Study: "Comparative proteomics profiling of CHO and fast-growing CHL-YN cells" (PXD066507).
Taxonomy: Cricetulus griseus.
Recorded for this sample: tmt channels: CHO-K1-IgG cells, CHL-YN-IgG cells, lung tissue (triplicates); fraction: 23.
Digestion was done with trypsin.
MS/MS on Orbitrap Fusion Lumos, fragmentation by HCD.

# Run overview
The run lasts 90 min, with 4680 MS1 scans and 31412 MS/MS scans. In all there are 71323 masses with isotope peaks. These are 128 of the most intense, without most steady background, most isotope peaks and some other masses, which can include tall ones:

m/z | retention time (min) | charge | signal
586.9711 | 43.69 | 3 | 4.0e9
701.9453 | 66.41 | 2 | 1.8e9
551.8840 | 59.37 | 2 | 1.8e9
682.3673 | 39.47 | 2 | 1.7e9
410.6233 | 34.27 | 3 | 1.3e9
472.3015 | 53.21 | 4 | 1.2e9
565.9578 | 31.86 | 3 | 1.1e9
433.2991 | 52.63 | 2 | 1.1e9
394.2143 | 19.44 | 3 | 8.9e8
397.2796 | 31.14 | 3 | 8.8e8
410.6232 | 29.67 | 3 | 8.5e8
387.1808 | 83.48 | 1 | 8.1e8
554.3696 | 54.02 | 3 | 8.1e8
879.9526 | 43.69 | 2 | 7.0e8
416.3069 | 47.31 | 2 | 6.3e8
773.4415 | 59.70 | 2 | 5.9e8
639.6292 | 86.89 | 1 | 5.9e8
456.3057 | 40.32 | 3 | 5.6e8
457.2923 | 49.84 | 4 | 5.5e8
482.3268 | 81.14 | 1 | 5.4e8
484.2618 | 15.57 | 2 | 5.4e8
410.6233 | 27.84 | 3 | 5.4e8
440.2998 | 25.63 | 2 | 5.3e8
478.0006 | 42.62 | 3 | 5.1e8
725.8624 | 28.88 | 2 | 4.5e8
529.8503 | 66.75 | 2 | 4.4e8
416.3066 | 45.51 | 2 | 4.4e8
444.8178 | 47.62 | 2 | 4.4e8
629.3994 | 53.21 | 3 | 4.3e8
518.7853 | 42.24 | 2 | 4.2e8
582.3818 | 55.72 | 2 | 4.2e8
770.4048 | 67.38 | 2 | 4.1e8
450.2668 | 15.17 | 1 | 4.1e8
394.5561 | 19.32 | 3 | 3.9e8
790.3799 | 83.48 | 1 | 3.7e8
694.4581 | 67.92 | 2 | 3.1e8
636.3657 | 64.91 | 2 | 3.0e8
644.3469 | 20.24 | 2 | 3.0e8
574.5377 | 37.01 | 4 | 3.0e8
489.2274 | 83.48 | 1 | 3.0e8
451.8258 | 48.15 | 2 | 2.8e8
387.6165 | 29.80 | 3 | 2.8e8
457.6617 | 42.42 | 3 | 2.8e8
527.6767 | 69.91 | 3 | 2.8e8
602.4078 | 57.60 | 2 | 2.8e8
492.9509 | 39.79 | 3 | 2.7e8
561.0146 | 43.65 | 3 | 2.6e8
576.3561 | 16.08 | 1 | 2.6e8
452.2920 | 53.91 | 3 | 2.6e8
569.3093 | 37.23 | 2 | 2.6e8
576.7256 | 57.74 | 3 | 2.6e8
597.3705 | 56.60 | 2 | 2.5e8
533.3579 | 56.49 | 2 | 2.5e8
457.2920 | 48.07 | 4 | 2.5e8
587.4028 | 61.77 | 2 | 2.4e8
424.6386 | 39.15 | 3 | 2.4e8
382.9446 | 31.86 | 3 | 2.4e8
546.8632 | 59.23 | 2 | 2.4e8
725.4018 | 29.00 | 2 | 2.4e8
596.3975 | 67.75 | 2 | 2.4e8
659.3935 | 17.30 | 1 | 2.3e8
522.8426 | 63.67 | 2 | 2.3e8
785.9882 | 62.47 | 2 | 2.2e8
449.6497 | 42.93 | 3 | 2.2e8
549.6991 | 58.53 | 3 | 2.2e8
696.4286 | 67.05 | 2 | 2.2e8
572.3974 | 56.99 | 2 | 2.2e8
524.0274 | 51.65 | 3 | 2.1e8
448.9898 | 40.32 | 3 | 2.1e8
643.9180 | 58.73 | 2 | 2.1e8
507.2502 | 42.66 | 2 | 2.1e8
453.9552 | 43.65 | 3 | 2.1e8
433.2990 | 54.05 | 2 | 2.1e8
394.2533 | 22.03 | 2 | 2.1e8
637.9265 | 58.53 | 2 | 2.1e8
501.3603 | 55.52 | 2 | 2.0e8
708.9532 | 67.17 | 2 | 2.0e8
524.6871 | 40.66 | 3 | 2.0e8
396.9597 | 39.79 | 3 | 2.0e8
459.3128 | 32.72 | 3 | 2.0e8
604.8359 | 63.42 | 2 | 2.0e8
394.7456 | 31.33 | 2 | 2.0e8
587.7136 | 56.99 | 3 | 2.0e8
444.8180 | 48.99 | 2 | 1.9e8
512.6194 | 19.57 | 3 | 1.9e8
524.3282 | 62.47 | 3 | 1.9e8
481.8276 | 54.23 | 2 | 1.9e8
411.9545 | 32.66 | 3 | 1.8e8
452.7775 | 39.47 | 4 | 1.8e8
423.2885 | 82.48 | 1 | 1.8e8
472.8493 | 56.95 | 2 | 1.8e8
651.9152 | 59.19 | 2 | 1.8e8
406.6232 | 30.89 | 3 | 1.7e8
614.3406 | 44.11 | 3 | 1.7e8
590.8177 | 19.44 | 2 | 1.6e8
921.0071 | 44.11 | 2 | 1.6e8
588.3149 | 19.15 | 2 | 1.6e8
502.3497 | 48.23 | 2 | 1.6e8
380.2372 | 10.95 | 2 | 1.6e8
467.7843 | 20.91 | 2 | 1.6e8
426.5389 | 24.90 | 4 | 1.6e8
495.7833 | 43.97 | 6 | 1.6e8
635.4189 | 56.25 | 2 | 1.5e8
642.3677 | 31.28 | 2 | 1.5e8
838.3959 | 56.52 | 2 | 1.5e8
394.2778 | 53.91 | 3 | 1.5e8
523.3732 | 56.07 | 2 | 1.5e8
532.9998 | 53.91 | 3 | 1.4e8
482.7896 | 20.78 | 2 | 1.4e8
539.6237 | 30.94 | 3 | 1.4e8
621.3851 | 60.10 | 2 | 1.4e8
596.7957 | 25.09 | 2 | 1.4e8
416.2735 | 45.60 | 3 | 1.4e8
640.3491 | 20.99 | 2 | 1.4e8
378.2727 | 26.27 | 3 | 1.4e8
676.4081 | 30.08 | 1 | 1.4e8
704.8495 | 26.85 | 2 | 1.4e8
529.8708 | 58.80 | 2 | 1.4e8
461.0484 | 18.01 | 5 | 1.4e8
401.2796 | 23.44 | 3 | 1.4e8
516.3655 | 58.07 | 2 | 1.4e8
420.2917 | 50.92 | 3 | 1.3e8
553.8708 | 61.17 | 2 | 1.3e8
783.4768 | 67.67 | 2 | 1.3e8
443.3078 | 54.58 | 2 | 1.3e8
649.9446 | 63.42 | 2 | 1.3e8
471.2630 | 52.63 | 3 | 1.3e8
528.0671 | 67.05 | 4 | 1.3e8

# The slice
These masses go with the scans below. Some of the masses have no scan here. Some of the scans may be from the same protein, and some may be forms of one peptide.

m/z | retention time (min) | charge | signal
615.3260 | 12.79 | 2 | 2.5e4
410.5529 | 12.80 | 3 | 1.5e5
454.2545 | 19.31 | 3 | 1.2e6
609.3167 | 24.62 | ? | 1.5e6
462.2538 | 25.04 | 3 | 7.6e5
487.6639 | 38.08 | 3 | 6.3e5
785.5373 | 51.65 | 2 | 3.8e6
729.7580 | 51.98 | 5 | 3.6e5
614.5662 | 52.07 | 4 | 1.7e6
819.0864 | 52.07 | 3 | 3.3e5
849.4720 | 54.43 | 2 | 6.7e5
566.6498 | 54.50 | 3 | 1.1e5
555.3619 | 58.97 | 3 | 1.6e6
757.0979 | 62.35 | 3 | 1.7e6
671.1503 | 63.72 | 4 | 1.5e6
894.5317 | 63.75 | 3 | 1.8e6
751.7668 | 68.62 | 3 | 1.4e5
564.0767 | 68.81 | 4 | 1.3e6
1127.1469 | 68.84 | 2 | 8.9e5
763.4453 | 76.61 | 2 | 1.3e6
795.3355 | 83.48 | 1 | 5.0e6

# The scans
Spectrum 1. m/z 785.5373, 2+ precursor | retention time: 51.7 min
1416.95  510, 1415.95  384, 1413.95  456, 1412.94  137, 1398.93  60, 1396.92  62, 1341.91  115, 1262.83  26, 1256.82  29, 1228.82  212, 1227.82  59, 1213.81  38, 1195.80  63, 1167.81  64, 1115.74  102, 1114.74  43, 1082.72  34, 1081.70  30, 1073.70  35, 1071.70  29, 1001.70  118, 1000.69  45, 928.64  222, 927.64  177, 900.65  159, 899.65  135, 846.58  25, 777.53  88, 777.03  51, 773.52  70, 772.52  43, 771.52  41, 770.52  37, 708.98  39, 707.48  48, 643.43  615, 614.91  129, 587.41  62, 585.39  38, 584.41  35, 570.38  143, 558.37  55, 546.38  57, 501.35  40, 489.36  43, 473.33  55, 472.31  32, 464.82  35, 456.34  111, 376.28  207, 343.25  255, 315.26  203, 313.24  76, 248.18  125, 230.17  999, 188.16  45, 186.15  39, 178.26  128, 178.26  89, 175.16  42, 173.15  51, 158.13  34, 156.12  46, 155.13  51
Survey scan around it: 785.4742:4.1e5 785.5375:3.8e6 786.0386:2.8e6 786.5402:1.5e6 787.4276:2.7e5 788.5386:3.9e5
Peak identities: 230.17 (tag ion), 315.26 (a1), 343.25 (b1), 376.28 (y1), 456.34 (b2), 489.36 (y2), 546.38 (y3), 570.38 (b3), 585.39 (internal-LNK(tmt)), 643.43 (y4), 899.65 (a4), 927.64 (b4), 1000.69 (y5), 1114.74 (y6), 1227.82 (y7)
Putative peptide: (tmt)-ILNK(tmt)PGLK(tmt)
Confidence: moderate
Other contenders: (tmt)-LLNK(tmt)PGLK(tmt) (very low)
Source protein: Aldose reductase-related protein 2 (AKR1B8, O08782)

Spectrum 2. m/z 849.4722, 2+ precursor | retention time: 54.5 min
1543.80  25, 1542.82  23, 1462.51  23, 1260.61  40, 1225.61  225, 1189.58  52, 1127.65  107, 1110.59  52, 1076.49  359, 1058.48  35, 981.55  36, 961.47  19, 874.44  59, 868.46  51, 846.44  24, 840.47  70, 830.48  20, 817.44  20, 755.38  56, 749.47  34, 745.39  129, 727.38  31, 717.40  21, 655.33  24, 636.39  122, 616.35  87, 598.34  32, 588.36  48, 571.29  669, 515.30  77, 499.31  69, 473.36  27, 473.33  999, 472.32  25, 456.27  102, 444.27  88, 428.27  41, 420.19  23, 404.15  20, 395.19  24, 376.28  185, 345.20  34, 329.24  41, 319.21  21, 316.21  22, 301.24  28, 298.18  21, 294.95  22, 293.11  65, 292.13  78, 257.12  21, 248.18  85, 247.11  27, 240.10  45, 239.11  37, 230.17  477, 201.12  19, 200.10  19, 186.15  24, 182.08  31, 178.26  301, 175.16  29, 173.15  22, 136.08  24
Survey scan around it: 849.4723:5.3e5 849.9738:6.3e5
Peak identities: 201.12 (internal-SL), 230.17 (tag ion), 298.18 (internal-PSL), 376.28 (y1), 428.27 (a2), 456.27 (b2), 473.33 (y2), 571.29 (b3), 588.36 (y3), 655.33 (internal-PSLLED), 717.40 (y4), 727.38 (a5), 755.38 (b5), 830.48 (y5), 840.47 (p-H2O²⁺), 868.46 (b6), 981.55 (b7), 1110.59 (b8), 1127.65 (y8), 1225.61 (b9)
Putative peptide: (tmt)-PEDPSLLEDPK(tmt)
Confidence: very high
Source protein: Aldose reductase-related protein 2 (AKR1B8, O08782)

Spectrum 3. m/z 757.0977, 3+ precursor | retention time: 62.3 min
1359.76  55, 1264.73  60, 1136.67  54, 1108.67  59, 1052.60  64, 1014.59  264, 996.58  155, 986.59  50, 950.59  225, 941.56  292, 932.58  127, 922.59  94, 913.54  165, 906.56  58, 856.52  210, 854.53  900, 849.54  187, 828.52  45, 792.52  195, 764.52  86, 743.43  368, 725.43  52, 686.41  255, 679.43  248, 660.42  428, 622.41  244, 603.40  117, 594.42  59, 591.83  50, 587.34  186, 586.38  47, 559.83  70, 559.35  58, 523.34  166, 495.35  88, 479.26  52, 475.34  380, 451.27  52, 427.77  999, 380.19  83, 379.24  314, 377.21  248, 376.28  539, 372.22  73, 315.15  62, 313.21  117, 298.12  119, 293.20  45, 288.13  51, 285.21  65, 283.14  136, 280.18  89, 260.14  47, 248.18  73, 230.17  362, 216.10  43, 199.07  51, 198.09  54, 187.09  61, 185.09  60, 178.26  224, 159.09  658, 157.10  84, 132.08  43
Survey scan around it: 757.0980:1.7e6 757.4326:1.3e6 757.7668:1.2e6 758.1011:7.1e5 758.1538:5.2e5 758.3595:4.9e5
Peak identities: 157.10 (internal-VG), 159.09 (Imm-W), 185.09 (internal-SP), 198.09 (internal-QS-H2O), 216.10 (internal-QS), 230.17 (tag ion), 260.14 (internal-TW-CO), 283.14 (internal-PGQ), 288.13 (internal-TW), 315.15 (internal-WQ), 376.28 (y1), 377.21 (b1), 379.24 (y5²⁺), 380.19 (internal-PPGQ), 427.77 (y6²⁺), 475.34 (y2), 479.26 (internal-PPGQV), 523.34 (b3-CH4SO), 559.35 (a3), 586.38 (y3-NH3), 587.34 (b3), 603.40 (y3), 622.41 (b4-CH4SO), 660.42 (y4), 679.43 (b5-CH4SO), 686.41 (b4), 743.43 (b5), 792.52 (b6-CH4SO), 828.52 (a6), 849.54 (b7-CH4SO), 854.53 (y6), 856.52 (b6), 913.54 (b7), 941.56 (y7), 950.59 (b8-CH4SO), 986.59 (a8), 996.58 (b8-H2O), 1014.59 (b8), 1052.60 (y8-NH3), 1136.67 (b9-CH4SO), 1264.73 (b10-CH4SO)
Putative peptide: (tmt)-M(ox)PIVGLGTWQSPPGQVK(tmt)
Confidence: very high
Source protein: Aldose reductase-related protein 2 (AKR1B8, O08782)

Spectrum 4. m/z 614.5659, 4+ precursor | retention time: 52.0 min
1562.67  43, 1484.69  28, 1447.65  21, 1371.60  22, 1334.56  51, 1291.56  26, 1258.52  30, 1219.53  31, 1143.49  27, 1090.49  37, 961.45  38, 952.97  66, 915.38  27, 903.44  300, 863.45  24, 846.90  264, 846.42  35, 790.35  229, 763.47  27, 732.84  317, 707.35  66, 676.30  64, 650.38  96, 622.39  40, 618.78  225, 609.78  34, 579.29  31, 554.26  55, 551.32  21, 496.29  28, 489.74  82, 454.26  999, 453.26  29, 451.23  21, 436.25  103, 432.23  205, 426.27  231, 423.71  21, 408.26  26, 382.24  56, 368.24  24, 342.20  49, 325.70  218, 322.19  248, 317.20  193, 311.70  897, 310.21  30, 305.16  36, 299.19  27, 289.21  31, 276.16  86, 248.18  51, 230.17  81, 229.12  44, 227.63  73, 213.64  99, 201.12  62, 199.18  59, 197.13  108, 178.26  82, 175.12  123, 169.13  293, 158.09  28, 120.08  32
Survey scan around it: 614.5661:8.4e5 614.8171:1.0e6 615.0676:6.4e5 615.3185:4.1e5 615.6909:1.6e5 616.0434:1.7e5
Peak identities: 120.08 (Imm-F), 158.09 (y1-NH3), 169.13 (internal-PV-CO), 175.12 (y1), 197.13 (internal-PV), 201.12 (internal-ID-CO), 227.63 (b2²⁺), 229.12 (internal-ID), 230.17 (tag ion), 276.16 (b3²⁺), 289.21 (a1), 305.16 (y2-NH3), 310.21 (internal-PVI), 317.20 (b1), 322.19 (y2), 325.70 (b4²⁺), 342.20 (internal-IID), 382.24 (b5²⁺), 423.71 (y6-NH3²⁺), 426.27 (a2), 432.23 (y6²⁺), 436.25 (b2-H2O), 451.23 (y3), 454.26 (b2), 489.74 (y7²⁺), 496.29 (b7²⁺), 551.32 (b3), 554.26 (y8²⁺), 579.29 (y4), 609.78 (y9-H2O²⁺), 618.78 (y9²⁺), 622.39 (a4), 650.38 (b4), 676.30 (y10²⁺), 707.35 (y5), 732.84 (y11²⁺), 763.47 (b5), 790.35 (y12²⁺), 846.42 (y6-NH3), 846.90 (y13²⁺), 863.45 (y6), 903.44 (y14²⁺), 952.97 (y15²⁺), 961.45 (y7-NH3), 1090.49 (y8-NH3), 1219.53 (y9-NH3), 1334.56 (y10-NH3), 1447.65 (y11-NH3), 1562.67 (y12-NH3)
Putative peptide: (tmt)-SHPVIIDLDEEDRQQEFR
Confidence: very high
Source protein: Metabotropic glutamate receptor 2 (H671_4g11713, A0A061IBC8)

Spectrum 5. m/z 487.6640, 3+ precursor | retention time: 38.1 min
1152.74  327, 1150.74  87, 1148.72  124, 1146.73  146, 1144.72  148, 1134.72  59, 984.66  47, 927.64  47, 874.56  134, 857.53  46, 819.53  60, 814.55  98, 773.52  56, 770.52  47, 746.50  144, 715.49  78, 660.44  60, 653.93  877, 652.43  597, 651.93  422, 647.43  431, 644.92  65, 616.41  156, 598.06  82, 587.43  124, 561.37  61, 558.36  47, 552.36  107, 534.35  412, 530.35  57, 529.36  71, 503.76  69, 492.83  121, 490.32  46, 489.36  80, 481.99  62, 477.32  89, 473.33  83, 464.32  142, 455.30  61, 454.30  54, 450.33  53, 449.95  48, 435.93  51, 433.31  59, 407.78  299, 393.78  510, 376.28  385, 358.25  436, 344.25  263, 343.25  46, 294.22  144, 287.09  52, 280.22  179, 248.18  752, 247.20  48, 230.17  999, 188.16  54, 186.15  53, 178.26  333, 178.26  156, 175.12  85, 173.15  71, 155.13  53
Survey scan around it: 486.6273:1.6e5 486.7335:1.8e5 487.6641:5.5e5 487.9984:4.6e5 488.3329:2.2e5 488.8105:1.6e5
Peak identities: 230.17 (tag ion), 294.22 (b1²⁺), 358.25 (b2²⁺), 376.28 (y1), 407.78 (b3²⁺), 464.32 (b4²⁺), 477.32 (y2), 481.99 (p-NH3³⁺), 492.83 (b5²⁺), 534.35 (y3), 587.43 (b1), 647.43 (y4), 715.49 (b2), 746.50 (y5), 814.55 (b3), 857.53 (y6-NH3), 874.56 (y6), 927.64 (b4), 984.66 (b5)
Putative peptide: (tmt)-K(tmt)QVLGTK(tmt)
Confidence: very high
Source protein: E2 ubiquitin-conjugating enzyme (Cdc34, A0A9J7H1Q8)

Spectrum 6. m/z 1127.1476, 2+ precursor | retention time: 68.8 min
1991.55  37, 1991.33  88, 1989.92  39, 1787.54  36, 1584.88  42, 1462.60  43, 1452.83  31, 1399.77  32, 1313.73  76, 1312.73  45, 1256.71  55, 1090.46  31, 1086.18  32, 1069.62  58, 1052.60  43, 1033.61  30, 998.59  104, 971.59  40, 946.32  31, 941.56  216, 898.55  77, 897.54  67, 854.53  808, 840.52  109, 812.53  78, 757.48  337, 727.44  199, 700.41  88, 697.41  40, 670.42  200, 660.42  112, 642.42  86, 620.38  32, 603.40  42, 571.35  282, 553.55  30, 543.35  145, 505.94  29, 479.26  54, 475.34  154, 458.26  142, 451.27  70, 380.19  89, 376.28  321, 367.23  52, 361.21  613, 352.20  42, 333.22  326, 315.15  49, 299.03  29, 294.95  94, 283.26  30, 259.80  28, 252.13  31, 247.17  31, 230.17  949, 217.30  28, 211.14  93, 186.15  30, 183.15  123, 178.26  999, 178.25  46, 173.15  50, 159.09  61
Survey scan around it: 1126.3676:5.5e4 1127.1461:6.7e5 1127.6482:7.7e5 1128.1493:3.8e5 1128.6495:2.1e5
Relative to scan 3, the neutral mass is about 15.99 Da lighter. The peaks in common include scan 3's y1, y2, y3, y4, y6 and y7. Moved by the same mass: that scan's b1 to 361.21, b3 to 571.35, b4 to 670.42, b5 to 727.44, b6 to 840.52.
Peak identities: 159.09 (Imm-W), 183.15 (internal-PI-CO), 211.14 (internal-PI), 230.17 (tag ion), 252.13 (internal-PPG), 315.15 (internal-WQ), 333.22 (a1), 361.21 (b1), 367.23 (internal-PIVG), 376.28 (y1), 380.19 (internal-PPGQ), 458.26 (b2), 475.34 (y2), 479.26 (internal-PPGQV), 543.35 (a3), 571.35 (b3), 603.40 (y3), 642.42 (a4), 660.42 (y4), 670.42 (b4), 727.44 (b5), 757.48 (y5), 812.53 (a6), 840.52 (b6), 854.53 (y6), 897.54 (b7), 941.56 (y7), 998.59 (b8), 1052.60 (y8-NH3), 1069.62 (y8), 1312.73 (b10)
Putative peptide: (tmt)-MPIVGLGTWQSPPGQVK(tmt)
Confidence: very high
Source protein: Aldose reductase-related protein 2 (AKR1B8, O08782)

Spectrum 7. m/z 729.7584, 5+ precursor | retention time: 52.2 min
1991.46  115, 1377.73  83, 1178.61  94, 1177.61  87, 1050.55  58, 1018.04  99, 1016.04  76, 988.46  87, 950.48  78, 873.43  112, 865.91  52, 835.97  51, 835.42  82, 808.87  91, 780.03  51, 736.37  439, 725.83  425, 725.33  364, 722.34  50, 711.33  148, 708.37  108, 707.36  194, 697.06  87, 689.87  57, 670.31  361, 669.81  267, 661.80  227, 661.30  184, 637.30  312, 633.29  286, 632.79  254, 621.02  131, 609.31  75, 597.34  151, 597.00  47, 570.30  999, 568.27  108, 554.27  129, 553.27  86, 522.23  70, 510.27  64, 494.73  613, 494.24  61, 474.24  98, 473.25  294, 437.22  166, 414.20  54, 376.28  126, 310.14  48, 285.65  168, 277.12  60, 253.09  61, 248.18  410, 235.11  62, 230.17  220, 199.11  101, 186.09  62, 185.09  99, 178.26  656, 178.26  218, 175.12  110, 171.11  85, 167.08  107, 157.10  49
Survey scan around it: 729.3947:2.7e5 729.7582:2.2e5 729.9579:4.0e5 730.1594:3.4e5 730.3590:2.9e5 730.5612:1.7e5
Peak identities: 157.10 (internal-PS-CO), 167.08 (internal-PS-H2O), 171.11 (internal-PT-CO), 175.12 (y1), 185.09 (internal-PS), 186.09 (internal-GQ), 199.11 (internal-PT), 230.17 (tag ion), 253.09 (internal-HD), 277.12 (internal-FE), 285.65 (y5²⁺), 437.22 (b5²⁺), 473.25 (y4), 474.24 (b2), 494.73 (b6²⁺), 522.23 (internal-PTEGH), 553.27 (y5-NH3), 568.27 (b7²⁺), 570.30 (y5), 609.31 (a3), 632.79 (b8²⁺), 633.29 (b8²⁺ M+1), 637.30 (b3), 661.30 (b9²⁺), 661.80 (b9²⁺ M+1), 707.36 (y6), 725.33 (b10²⁺), 725.83 (b10²⁺ M+1), 736.37 (b4), 835.42 (y7), 873.43 (b5), 988.46 (b6), 1177.61 (y10), 1178.61 (y10 M+1), 1377.73 (y12)
Putative peptide: (tmt)-DEYVHDFEGQPSLPTEGHSIQTIQHPPSNR
Confidence: very high
Source protein: Mothers against decapentaplegic homolog (Smad4, A0A061IE76)

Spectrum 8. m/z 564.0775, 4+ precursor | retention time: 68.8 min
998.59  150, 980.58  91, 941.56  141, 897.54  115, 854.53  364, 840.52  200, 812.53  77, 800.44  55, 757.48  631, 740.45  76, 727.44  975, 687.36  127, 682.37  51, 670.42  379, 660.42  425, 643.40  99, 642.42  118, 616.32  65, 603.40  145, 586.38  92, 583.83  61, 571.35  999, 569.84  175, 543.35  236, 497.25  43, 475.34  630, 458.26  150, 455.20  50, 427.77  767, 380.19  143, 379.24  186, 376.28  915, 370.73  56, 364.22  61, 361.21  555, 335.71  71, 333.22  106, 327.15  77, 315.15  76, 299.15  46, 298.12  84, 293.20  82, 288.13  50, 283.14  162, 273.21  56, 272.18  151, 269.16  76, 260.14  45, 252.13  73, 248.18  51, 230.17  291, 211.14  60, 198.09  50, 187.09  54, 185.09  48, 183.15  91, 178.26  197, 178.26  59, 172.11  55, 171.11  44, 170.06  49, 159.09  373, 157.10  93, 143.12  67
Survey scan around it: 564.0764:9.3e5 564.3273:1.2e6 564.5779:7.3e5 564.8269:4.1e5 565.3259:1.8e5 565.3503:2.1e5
Same neutral mass as scan 6, at another charge and at about the same time. Shared peaks include scan 6's b8, y1, y2, y3, y4, y5, y6 and y7.
Peak identities: 143.12 (internal-GL-CO), 157.10 (internal-VG), 159.09 (Imm-W), 171.11 (internal-GL), 183.15 (internal-PI-CO), 185.09 (internal-SP), 211.14 (internal-PI), 230.17 (tag ion), 252.13 (internal-PPG), 260.14 (internal-TW-CO), 283.14 (internal-PGQ), 288.13 (internal-TW), 315.15 (internal-WQ), 333.22 (a1), 361.21 (b1), 370.73 (y5-NH3²⁺), 376.28 (y1), 379.24 (y5²⁺), 380.19 (internal-PPGQ), 427.77 (y6²⁺), 458.26 (b2), 475.34 (y2), 543.35 (a3), 571.35 (b3), 586.38 (y3-NH3), 603.40 (y3), 642.42 (a4), 643.40 (y4-NH3), 660.42 (y4), 670.42 (b4), 727.44 (b5), 740.45 (y5-NH3), 757.48 (y5), 812.53 (a6), 840.52 (b6), 854.53 (y6), 897.54 (b7), 941.56 (y7), 980.58 (b8-H2O), 998.59 (b8)
Putative peptide: (tmt)-MPIVGLGTWQSPPGQVK(tmt)
Confidence: very high
Source protein: Aldose reductase-related protein 2 (AKR1B8, O08782)

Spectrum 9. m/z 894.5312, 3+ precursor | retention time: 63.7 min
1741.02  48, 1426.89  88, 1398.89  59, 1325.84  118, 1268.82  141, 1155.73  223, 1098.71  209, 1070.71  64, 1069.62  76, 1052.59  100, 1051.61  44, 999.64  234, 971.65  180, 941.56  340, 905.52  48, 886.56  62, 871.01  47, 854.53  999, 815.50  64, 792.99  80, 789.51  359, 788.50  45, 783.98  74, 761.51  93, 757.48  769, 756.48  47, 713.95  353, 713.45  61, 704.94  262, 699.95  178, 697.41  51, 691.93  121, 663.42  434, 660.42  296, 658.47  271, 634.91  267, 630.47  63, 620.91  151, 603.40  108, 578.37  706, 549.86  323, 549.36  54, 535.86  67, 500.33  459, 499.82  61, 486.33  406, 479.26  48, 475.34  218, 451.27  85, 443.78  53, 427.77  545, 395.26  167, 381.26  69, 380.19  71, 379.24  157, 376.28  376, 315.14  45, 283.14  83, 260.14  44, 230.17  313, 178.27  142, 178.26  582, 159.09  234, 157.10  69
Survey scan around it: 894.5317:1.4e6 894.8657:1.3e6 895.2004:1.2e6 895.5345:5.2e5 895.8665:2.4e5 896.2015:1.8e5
Compared with scan 8, the neutral mass is about 428.29 Da heavier. Recurring here: that scan's y2, y3, y4, y5, y5²⁺, y6, y6²⁺ and y7. Shifted by that mass: that scan's b1 to 789.51 (b3 here), b2 to 886.56 (b4 here), b3 to 999.64 (b5 here), b4 to 1098.71 (b6 here), b5 to 1155.73 (b7 here).
Peak identities: 157.10 (internal-VG), 159.09 (Imm-W), 230.17 (tag ion), 283.14 (internal-PGQ), 315.14 (internal-WQ), 376.28 (y1), 379.24 (y5²⁺), 380.19 (internal-PPGQ), 395.26 (b3²⁺), 427.77 (y6²⁺), 443.78 (b4²⁺), 475.34 (y2), 479.26 (internal-PPGQV), 500.33 (b5²⁺), 549.86 (b6²⁺), 578.37 (b7²⁺), 603.40 (y3), 630.47 (a2), 634.91 (b8²⁺), 658.47 (b2), 660.42 (y4), 663.42 (b9²⁺), 704.94 (b10-H2O²⁺), 713.95 (b10²⁺), 757.48 (y5), 761.51 (a3), 789.51 (b3), 854.53 (y6), 871.01 (b12²⁺), 886.56 (b4), 905.52 (b13-H2O²⁺), 941.56 (y7), 971.65 (a5), 999.64 (b5), 1051.61 (y8-H2O), 1052.59 (y8-NH3), 1069.62 (y8), 1070.71 (a6), 1098.71 (b6), 1155.73 (b7), 1268.82 (b8), 1325.84 (b9), 1398.89 (a10), 1426.89 (b10), 1741.02 (b12)
Putative peptide: (tmt)-AK(tmt)MPIVGLGTWQSPPGQVK(tmt)
Confidence: very high
Source protein: Aldose reductase-related protein 2 (AKR1B8, O08782)

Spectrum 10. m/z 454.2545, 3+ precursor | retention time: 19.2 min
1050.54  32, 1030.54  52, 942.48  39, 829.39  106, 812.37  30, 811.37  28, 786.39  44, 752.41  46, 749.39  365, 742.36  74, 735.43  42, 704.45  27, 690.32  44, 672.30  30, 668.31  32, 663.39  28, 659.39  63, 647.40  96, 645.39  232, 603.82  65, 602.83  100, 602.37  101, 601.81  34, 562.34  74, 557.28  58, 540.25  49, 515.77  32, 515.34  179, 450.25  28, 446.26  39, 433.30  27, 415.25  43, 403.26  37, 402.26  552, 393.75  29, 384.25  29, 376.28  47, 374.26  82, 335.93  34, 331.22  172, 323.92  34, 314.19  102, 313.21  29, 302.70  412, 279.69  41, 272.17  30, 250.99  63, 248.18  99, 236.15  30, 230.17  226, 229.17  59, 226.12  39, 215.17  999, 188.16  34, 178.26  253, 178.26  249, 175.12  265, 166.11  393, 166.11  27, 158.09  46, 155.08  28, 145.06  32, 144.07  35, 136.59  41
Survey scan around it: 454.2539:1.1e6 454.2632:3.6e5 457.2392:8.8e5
Peak identities: 158.09 (y1-NH3), 166.11 (y2²⁺), 175.12 (y1), 230.17 (tag ion), 313.21 (y2-H2O), 314.19 (y2-NH3), 331.22 (b1), 374.26 (a2), 384.25 (b2-H2O), 402.26 (b2), 515.34 (b3), 515.77 (y9²⁺), 557.28 (y4-NH3), 602.37 (b4), 659.39 (b5), 742.36 (y6-NH3), 829.39 (y7-NH3), 942.48 (y8-NH3), 1030.54 (b8)
Putative peptide: (tmt)-TALSGQQDRR
Confidence: very high
Source protein: procollagen-proline 3-dioxygenase (P3h2, A0A8C2MV81)

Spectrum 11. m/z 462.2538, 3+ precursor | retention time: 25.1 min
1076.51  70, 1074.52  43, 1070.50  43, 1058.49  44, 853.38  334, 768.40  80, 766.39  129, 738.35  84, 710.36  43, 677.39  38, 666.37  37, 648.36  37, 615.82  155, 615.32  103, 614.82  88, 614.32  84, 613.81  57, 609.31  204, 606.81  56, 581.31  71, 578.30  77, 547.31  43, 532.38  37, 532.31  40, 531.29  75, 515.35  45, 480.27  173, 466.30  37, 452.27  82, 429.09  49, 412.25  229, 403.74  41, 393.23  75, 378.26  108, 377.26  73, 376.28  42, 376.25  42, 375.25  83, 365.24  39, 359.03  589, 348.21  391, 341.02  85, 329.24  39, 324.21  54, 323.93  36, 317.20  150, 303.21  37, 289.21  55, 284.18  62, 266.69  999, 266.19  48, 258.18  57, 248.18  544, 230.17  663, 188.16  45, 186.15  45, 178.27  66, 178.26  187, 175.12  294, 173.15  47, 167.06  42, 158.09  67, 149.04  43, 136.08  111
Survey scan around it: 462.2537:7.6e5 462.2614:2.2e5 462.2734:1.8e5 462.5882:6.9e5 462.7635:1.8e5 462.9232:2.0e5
Peak identities: 136.08 (Imm-Y), 158.09 (y1-NH3), 175.12 (y1), 230.17 (tag ion), 258.18 (y2-NH3²⁺), 266.69 (y2²⁺), 289.21 (a1), 317.20 (b1), 324.21 (y3²⁺), 452.27 (a2), 480.27 (b2), 515.35 (y2-NH3), 532.38 (y2), 581.31 (a3), 609.31 (b3), 710.36 (a4), 738.35 (b4), 853.38 (b5)
Putative peptide: (tmt)-SYEEDK(tmt)R
Confidence: very high
Source protein: Metabotropic glutamate receptor 2 (H671_4g11713, A0A061IBC8)

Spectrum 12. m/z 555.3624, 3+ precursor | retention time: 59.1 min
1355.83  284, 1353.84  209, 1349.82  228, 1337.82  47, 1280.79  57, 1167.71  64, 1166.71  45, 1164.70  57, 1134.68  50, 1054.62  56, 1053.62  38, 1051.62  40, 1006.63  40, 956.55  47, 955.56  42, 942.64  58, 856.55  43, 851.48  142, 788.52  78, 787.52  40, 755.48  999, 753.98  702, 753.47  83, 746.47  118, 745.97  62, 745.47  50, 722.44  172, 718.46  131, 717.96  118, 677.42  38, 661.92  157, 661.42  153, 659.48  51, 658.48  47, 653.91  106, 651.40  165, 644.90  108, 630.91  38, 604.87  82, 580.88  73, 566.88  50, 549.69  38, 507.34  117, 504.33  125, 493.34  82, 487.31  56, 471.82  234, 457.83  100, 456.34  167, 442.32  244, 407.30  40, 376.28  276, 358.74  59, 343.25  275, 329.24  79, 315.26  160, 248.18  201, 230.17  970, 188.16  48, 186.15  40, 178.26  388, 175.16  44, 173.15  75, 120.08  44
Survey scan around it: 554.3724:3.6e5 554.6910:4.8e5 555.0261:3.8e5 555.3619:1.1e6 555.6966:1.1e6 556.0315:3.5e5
Peak identities: 120.08 (Imm-F), 230.17 (tag ion), 315.26 (a1), 343.25 (b1), 376.28 (y1), 407.30 (b3²⁺), 456.34 (b2), 471.82 (b4²⁺), 487.31 (y2-NH3), 504.33 (y2), 507.34 (b5²⁺), 549.69 (p-NH3³⁺), 580.88 (b6²⁺), 604.87 (y6²⁺), 644.90 (b7²⁺), 651.40 (y3), 661.42 (y7²⁺), 661.92 (y7²⁺ M+1), 722.44 (y4), 851.48 (y5), 942.64 (b4)
Putative peptide: (tmt)-LLK(tmt)EAFQK(tmt)
Confidence: very high
Source protein: Aldose reductase-related protein 2 (AKR1B8, O08782)

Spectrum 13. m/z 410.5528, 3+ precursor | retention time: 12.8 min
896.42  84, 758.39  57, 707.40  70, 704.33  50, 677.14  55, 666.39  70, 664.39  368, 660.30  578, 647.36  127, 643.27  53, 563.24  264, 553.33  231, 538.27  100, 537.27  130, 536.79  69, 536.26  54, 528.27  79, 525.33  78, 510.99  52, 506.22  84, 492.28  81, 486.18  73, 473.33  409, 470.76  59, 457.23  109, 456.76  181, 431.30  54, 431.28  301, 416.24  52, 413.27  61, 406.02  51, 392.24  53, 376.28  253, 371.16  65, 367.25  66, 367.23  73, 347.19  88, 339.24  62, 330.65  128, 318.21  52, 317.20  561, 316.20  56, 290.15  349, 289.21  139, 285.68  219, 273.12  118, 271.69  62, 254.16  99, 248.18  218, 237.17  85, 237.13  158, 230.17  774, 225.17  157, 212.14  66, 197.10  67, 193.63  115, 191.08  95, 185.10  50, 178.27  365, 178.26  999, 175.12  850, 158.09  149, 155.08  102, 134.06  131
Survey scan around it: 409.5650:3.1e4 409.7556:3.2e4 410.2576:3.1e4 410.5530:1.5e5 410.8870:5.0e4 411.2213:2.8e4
Peak identities: 158.09 (y1-NH3), 175.12 (y1), 230.17 (tag ion), 273.12 (y2-NH3), 285.68 (b3²⁺), 289.21 (a1), 290.15 (y2), 317.20 (b1), 330.65 (y6²⁺), 371.16 (internal-PGSE), 457.23 (y8²⁺), 470.76 (b7²⁺), 486.18 (internal-PGSED), 506.22 (y4), 528.27 (b8²⁺), 553.33 (b3-NH3), 563.24 (y5), 643.27 (y6-NH3), 660.30 (y6), 707.40 (b5-NH3), 896.42 (y8-NH3)
Putative peptide: (tmt)-SPRPGSEDR
Confidence: high
Source protein: Dual specificity mitogen-activated protein kinase kinase 7 (H671_4g12114, A0A061I4V6)

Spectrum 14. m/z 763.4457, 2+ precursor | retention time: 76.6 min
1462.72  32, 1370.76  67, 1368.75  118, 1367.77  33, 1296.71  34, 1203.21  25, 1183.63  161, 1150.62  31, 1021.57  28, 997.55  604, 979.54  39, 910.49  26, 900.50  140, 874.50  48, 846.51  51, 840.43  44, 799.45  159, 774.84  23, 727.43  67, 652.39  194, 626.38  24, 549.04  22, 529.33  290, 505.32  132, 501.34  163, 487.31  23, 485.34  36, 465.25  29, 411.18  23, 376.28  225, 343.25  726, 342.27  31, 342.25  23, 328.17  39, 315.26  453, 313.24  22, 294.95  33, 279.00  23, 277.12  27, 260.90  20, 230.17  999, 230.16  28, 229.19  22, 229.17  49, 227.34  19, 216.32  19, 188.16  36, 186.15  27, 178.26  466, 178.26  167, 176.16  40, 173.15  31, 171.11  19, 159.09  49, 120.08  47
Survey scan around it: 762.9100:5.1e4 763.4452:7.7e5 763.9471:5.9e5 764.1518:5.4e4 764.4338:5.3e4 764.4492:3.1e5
Peak identities: 120.08 (Imm-F), 159.09 (Imm-W), 230.17 (tag ion), 277.12 (internal-FE), 315.26 (a1), 343.25 (b1), 376.28 (y1), 487.31 (y2-H2O), 501.34 (a2), 505.32 (y2), 529.33 (b2), 626.38 (b3), 652.39 (y3), 727.43 (b4), 799.45 (y4), 846.51 (a5), 874.50 (b5), 900.50 (y5), 979.54 (y6-H2O), 997.55 (y6), 1021.57 (b6), 1150.62 (b7), 1183.63 (y7)
Putative peptide: (tmt)-LWPTFFEK(tmt)
Confidence: very high
Source protein: a variant or close relative of Aldose reductase-related protein 2 (AKR1B8, O08782)

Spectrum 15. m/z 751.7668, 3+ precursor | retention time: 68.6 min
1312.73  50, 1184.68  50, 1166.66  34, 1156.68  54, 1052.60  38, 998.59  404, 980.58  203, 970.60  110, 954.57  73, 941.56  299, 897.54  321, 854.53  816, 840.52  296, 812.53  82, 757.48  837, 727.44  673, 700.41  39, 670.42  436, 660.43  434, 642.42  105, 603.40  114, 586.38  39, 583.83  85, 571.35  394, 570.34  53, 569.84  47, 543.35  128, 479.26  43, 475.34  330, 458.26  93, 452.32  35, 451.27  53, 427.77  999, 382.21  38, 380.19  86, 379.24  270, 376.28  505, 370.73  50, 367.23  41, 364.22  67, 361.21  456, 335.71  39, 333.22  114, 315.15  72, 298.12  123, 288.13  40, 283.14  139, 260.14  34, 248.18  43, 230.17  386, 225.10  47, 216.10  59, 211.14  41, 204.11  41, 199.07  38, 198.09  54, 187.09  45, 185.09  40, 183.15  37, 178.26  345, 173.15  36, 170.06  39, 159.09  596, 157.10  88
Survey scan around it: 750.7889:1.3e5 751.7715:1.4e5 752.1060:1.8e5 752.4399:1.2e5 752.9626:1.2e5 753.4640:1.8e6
Same neutral mass as scan 6, at another charge and at about the same time. Shared peaks include that scan's b10, y1, y2, y3, y4, y5, y6 and y7.
Peak identities: 157.10 (internal-VG), 159.09 (Imm-W), 183.15 (internal-PI-CO), 185.09 (internal-SP), 198.09 (internal-QS-H2O), 211.14 (internal-PI), 216.10 (internal-QS), 230.17 (tag ion), 260.14 (internal-TW-CO), 283.14 (internal-PGQ), 288.13 (internal-TW), 315.15 (internal-WQ), 333.22 (a1), 361.21 (b1), 367.23 (internal-PIVG), 370.73 (y5-NH3²⁺), 376.28 (y1), 379.24 (y5²⁺), 380.19 (internal-PPGQ), 382.21 (internal-PGQV), 427.77 (y6²⁺), 458.26 (b2), 475.34 (y2), 479.26 (internal-PPGQV), 543.35 (a3), 571.35 (b3), 586.38 (y3-NH3), 603.40 (y3), 642.42 (a4), 660.43 (y4), 670.42 (b4), 727.44 (b5), 757.48 (y5), 812.53 (a6), 840.52 (b6), 854.53 (y6), 897.54 (b7), 941.56 (y7), 970.60 (a8), 980.58 (b8-H2O), 998.59 (b8), 1052.60 (y8-NH3), 1156.68 (a9), 1166.66 (b9-H2O), 1184.68 (b9), 1312.73 (b10)
Putative peptide: (tmt)-MPIVGLGTWQSPPGQVK(tmt)
Confidence: very high
Source protein: Aldose reductase-related protein 2 (AKR1B8, O08782)

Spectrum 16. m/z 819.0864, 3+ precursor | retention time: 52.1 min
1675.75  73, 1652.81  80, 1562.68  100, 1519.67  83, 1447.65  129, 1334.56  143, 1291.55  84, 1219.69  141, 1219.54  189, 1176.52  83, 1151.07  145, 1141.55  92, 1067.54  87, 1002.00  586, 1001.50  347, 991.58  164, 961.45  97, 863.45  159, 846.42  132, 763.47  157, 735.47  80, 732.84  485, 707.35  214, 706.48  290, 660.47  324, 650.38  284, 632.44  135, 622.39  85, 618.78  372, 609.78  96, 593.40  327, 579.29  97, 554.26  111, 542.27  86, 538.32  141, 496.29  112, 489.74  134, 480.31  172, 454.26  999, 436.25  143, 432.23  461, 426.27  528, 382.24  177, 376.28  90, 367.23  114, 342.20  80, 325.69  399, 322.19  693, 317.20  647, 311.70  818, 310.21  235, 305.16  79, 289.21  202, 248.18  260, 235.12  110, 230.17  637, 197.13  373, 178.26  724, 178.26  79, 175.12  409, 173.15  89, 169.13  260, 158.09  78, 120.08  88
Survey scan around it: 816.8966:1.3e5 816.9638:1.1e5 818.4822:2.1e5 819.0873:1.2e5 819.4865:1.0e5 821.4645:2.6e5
Same neutral mass as scan 4, in a different charge state and at about the same time. Recurring here: that scan's y4, y5, y6, y6²⁺, y7²⁺, y8²⁺, y9²⁺ and y11²⁺.
Peak identities: 120.08 (Imm-F), 158.09 (y1-NH3), 169.13 (internal-PV-CO), 175.12 (y1), 197.13 (internal-PV), 230.17 (tag ion), 235.12 (internal-HP), 289.21 (a1), 305.16 (y2-NH3), 310.21 (internal-PVI), 317.20 (b1), 322.19 (y2), 325.69 (b4²⁺), 342.20 (internal-IID), 382.24 (b5²⁺), 426.27 (a2), 432.23 (y6²⁺), 436.25 (b2-H2O), 454.26 (b2), 489.74 (y7²⁺), 496.29 (b7²⁺), 538.32 (internal-PVIID), 542.27 (internal-RQQE), 554.26 (y8²⁺), 579.29 (y4), 609.78 (y9-H2O²⁺), 618.78 (y9²⁺), 622.39 (a4), 650.38 (b4), 707.35 (y5), 732.84 (y11²⁺), 735.47 (a5), 763.47 (b5), 846.42 (y6-NH3), 863.45 (y6), 961.45 (y7-NH3), 991.58 (b7), 1001.50 (y16²⁺), 1002.00 (y16²⁺ M+1), 1067.54 (b16²⁺), 1219.54 (y9-NH3), 1219.69 (b9), 1334.56 (y10-NH3), 1447.65 (y11-NH3), 1562.68 (y12-NH3), 1675.75 (y13-NH3)
Putative peptide: (tmt)-SHPVIIDLDEEDRQQEFR
Confidence: very high
Source protein: Metabotropic glutamate receptor 2 (H671_4g11713, A0A061IBC8)

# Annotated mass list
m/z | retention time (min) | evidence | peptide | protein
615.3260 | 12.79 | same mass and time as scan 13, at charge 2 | (tmt)-SPRPGSEDR | Dual specificity mitogen-activated protein kinase kinase 7 (A0A061I4V6)
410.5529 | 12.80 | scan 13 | (tmt)-SPRPGSEDR | Dual specificity mitogen-activated protein kinase kinase 7 (A0A061I4V6)
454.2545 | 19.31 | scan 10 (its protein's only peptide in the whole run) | (tmt)-TALSGQQDRR | P3h2 (rests on one peptide)
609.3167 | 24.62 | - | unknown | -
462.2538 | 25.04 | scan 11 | (tmt)-SYEEDK(tmt)R | Metabotropic glutamate receptor 2 (A0A061IBC8)
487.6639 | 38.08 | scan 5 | (tmt)-K(tmt)QVLGTK(tmt) | Cdc34
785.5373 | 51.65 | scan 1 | (tmt)-ILNK(tmt)PGLK(tmt) (I or L uncertain) | AKR1B8
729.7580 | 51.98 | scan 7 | (tmt)-DEYVHDFEGQPSLPTEGHSIQTIQHPPSNR | Smad4
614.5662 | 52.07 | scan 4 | (tmt)-SHPVIIDLDEEDRQQEFR | Metabotropic glutamate receptor 2 (A0A061IBC8)
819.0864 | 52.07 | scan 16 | (tmt)-SHPVIIDLDEEDRQQEFR | Metabotropic glutamate receptor 2 (A0A061IBC8)
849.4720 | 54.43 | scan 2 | (tmt)-PEDPSLLEDPK(tmt) | AKR1B8
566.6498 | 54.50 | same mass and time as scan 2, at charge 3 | (tmt)-PEDPSLLEDPK(tmt) | AKR1B8
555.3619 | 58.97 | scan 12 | (tmt)-LLK(tmt)EAFQK(tmt) | AKR1B8
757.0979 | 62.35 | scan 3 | (tmt)-M(ox)PIVGLGTWQSPPGQVK(tmt) | AKR1B8
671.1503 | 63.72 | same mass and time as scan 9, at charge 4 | (tmt)-AK(tmt)MPIVGLGTWQSPPGQVK(tmt) | AKR1B8
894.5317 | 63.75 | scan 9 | (tmt)-AK(tmt)MPIVGLGTWQSPPGQVK(tmt) | AKR1B8
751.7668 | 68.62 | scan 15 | (tmt)-MPIVGLGTWQSPPGQVK(tmt) | AKR1B8
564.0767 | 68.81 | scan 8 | (tmt)-MPIVGLGTWQSPPGQVK(tmt) | AKR1B8
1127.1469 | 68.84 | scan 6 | (tmt)-MPIVGLGTWQSPPGQVK(tmt) | AKR1B8
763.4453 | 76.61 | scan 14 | (tmt)-LWPTFFEK(tmt) | a variant or close relative of AKR1B8
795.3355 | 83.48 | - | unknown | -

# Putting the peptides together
- Scans 1, 2, 3, 6, 8, 9, 12, 14 and 15: 6 peptides of Aldose reductase-related protein 2 (AKR1B8, O08782) or of its close relatives.
- Scans 4, 11 and 16: 2 peptides of Metabotropic glutamate receptor 2 (H671_4g11713, A0A061IBC8). These scans cover residues 392-409 and 935-941 of its 2357 residues.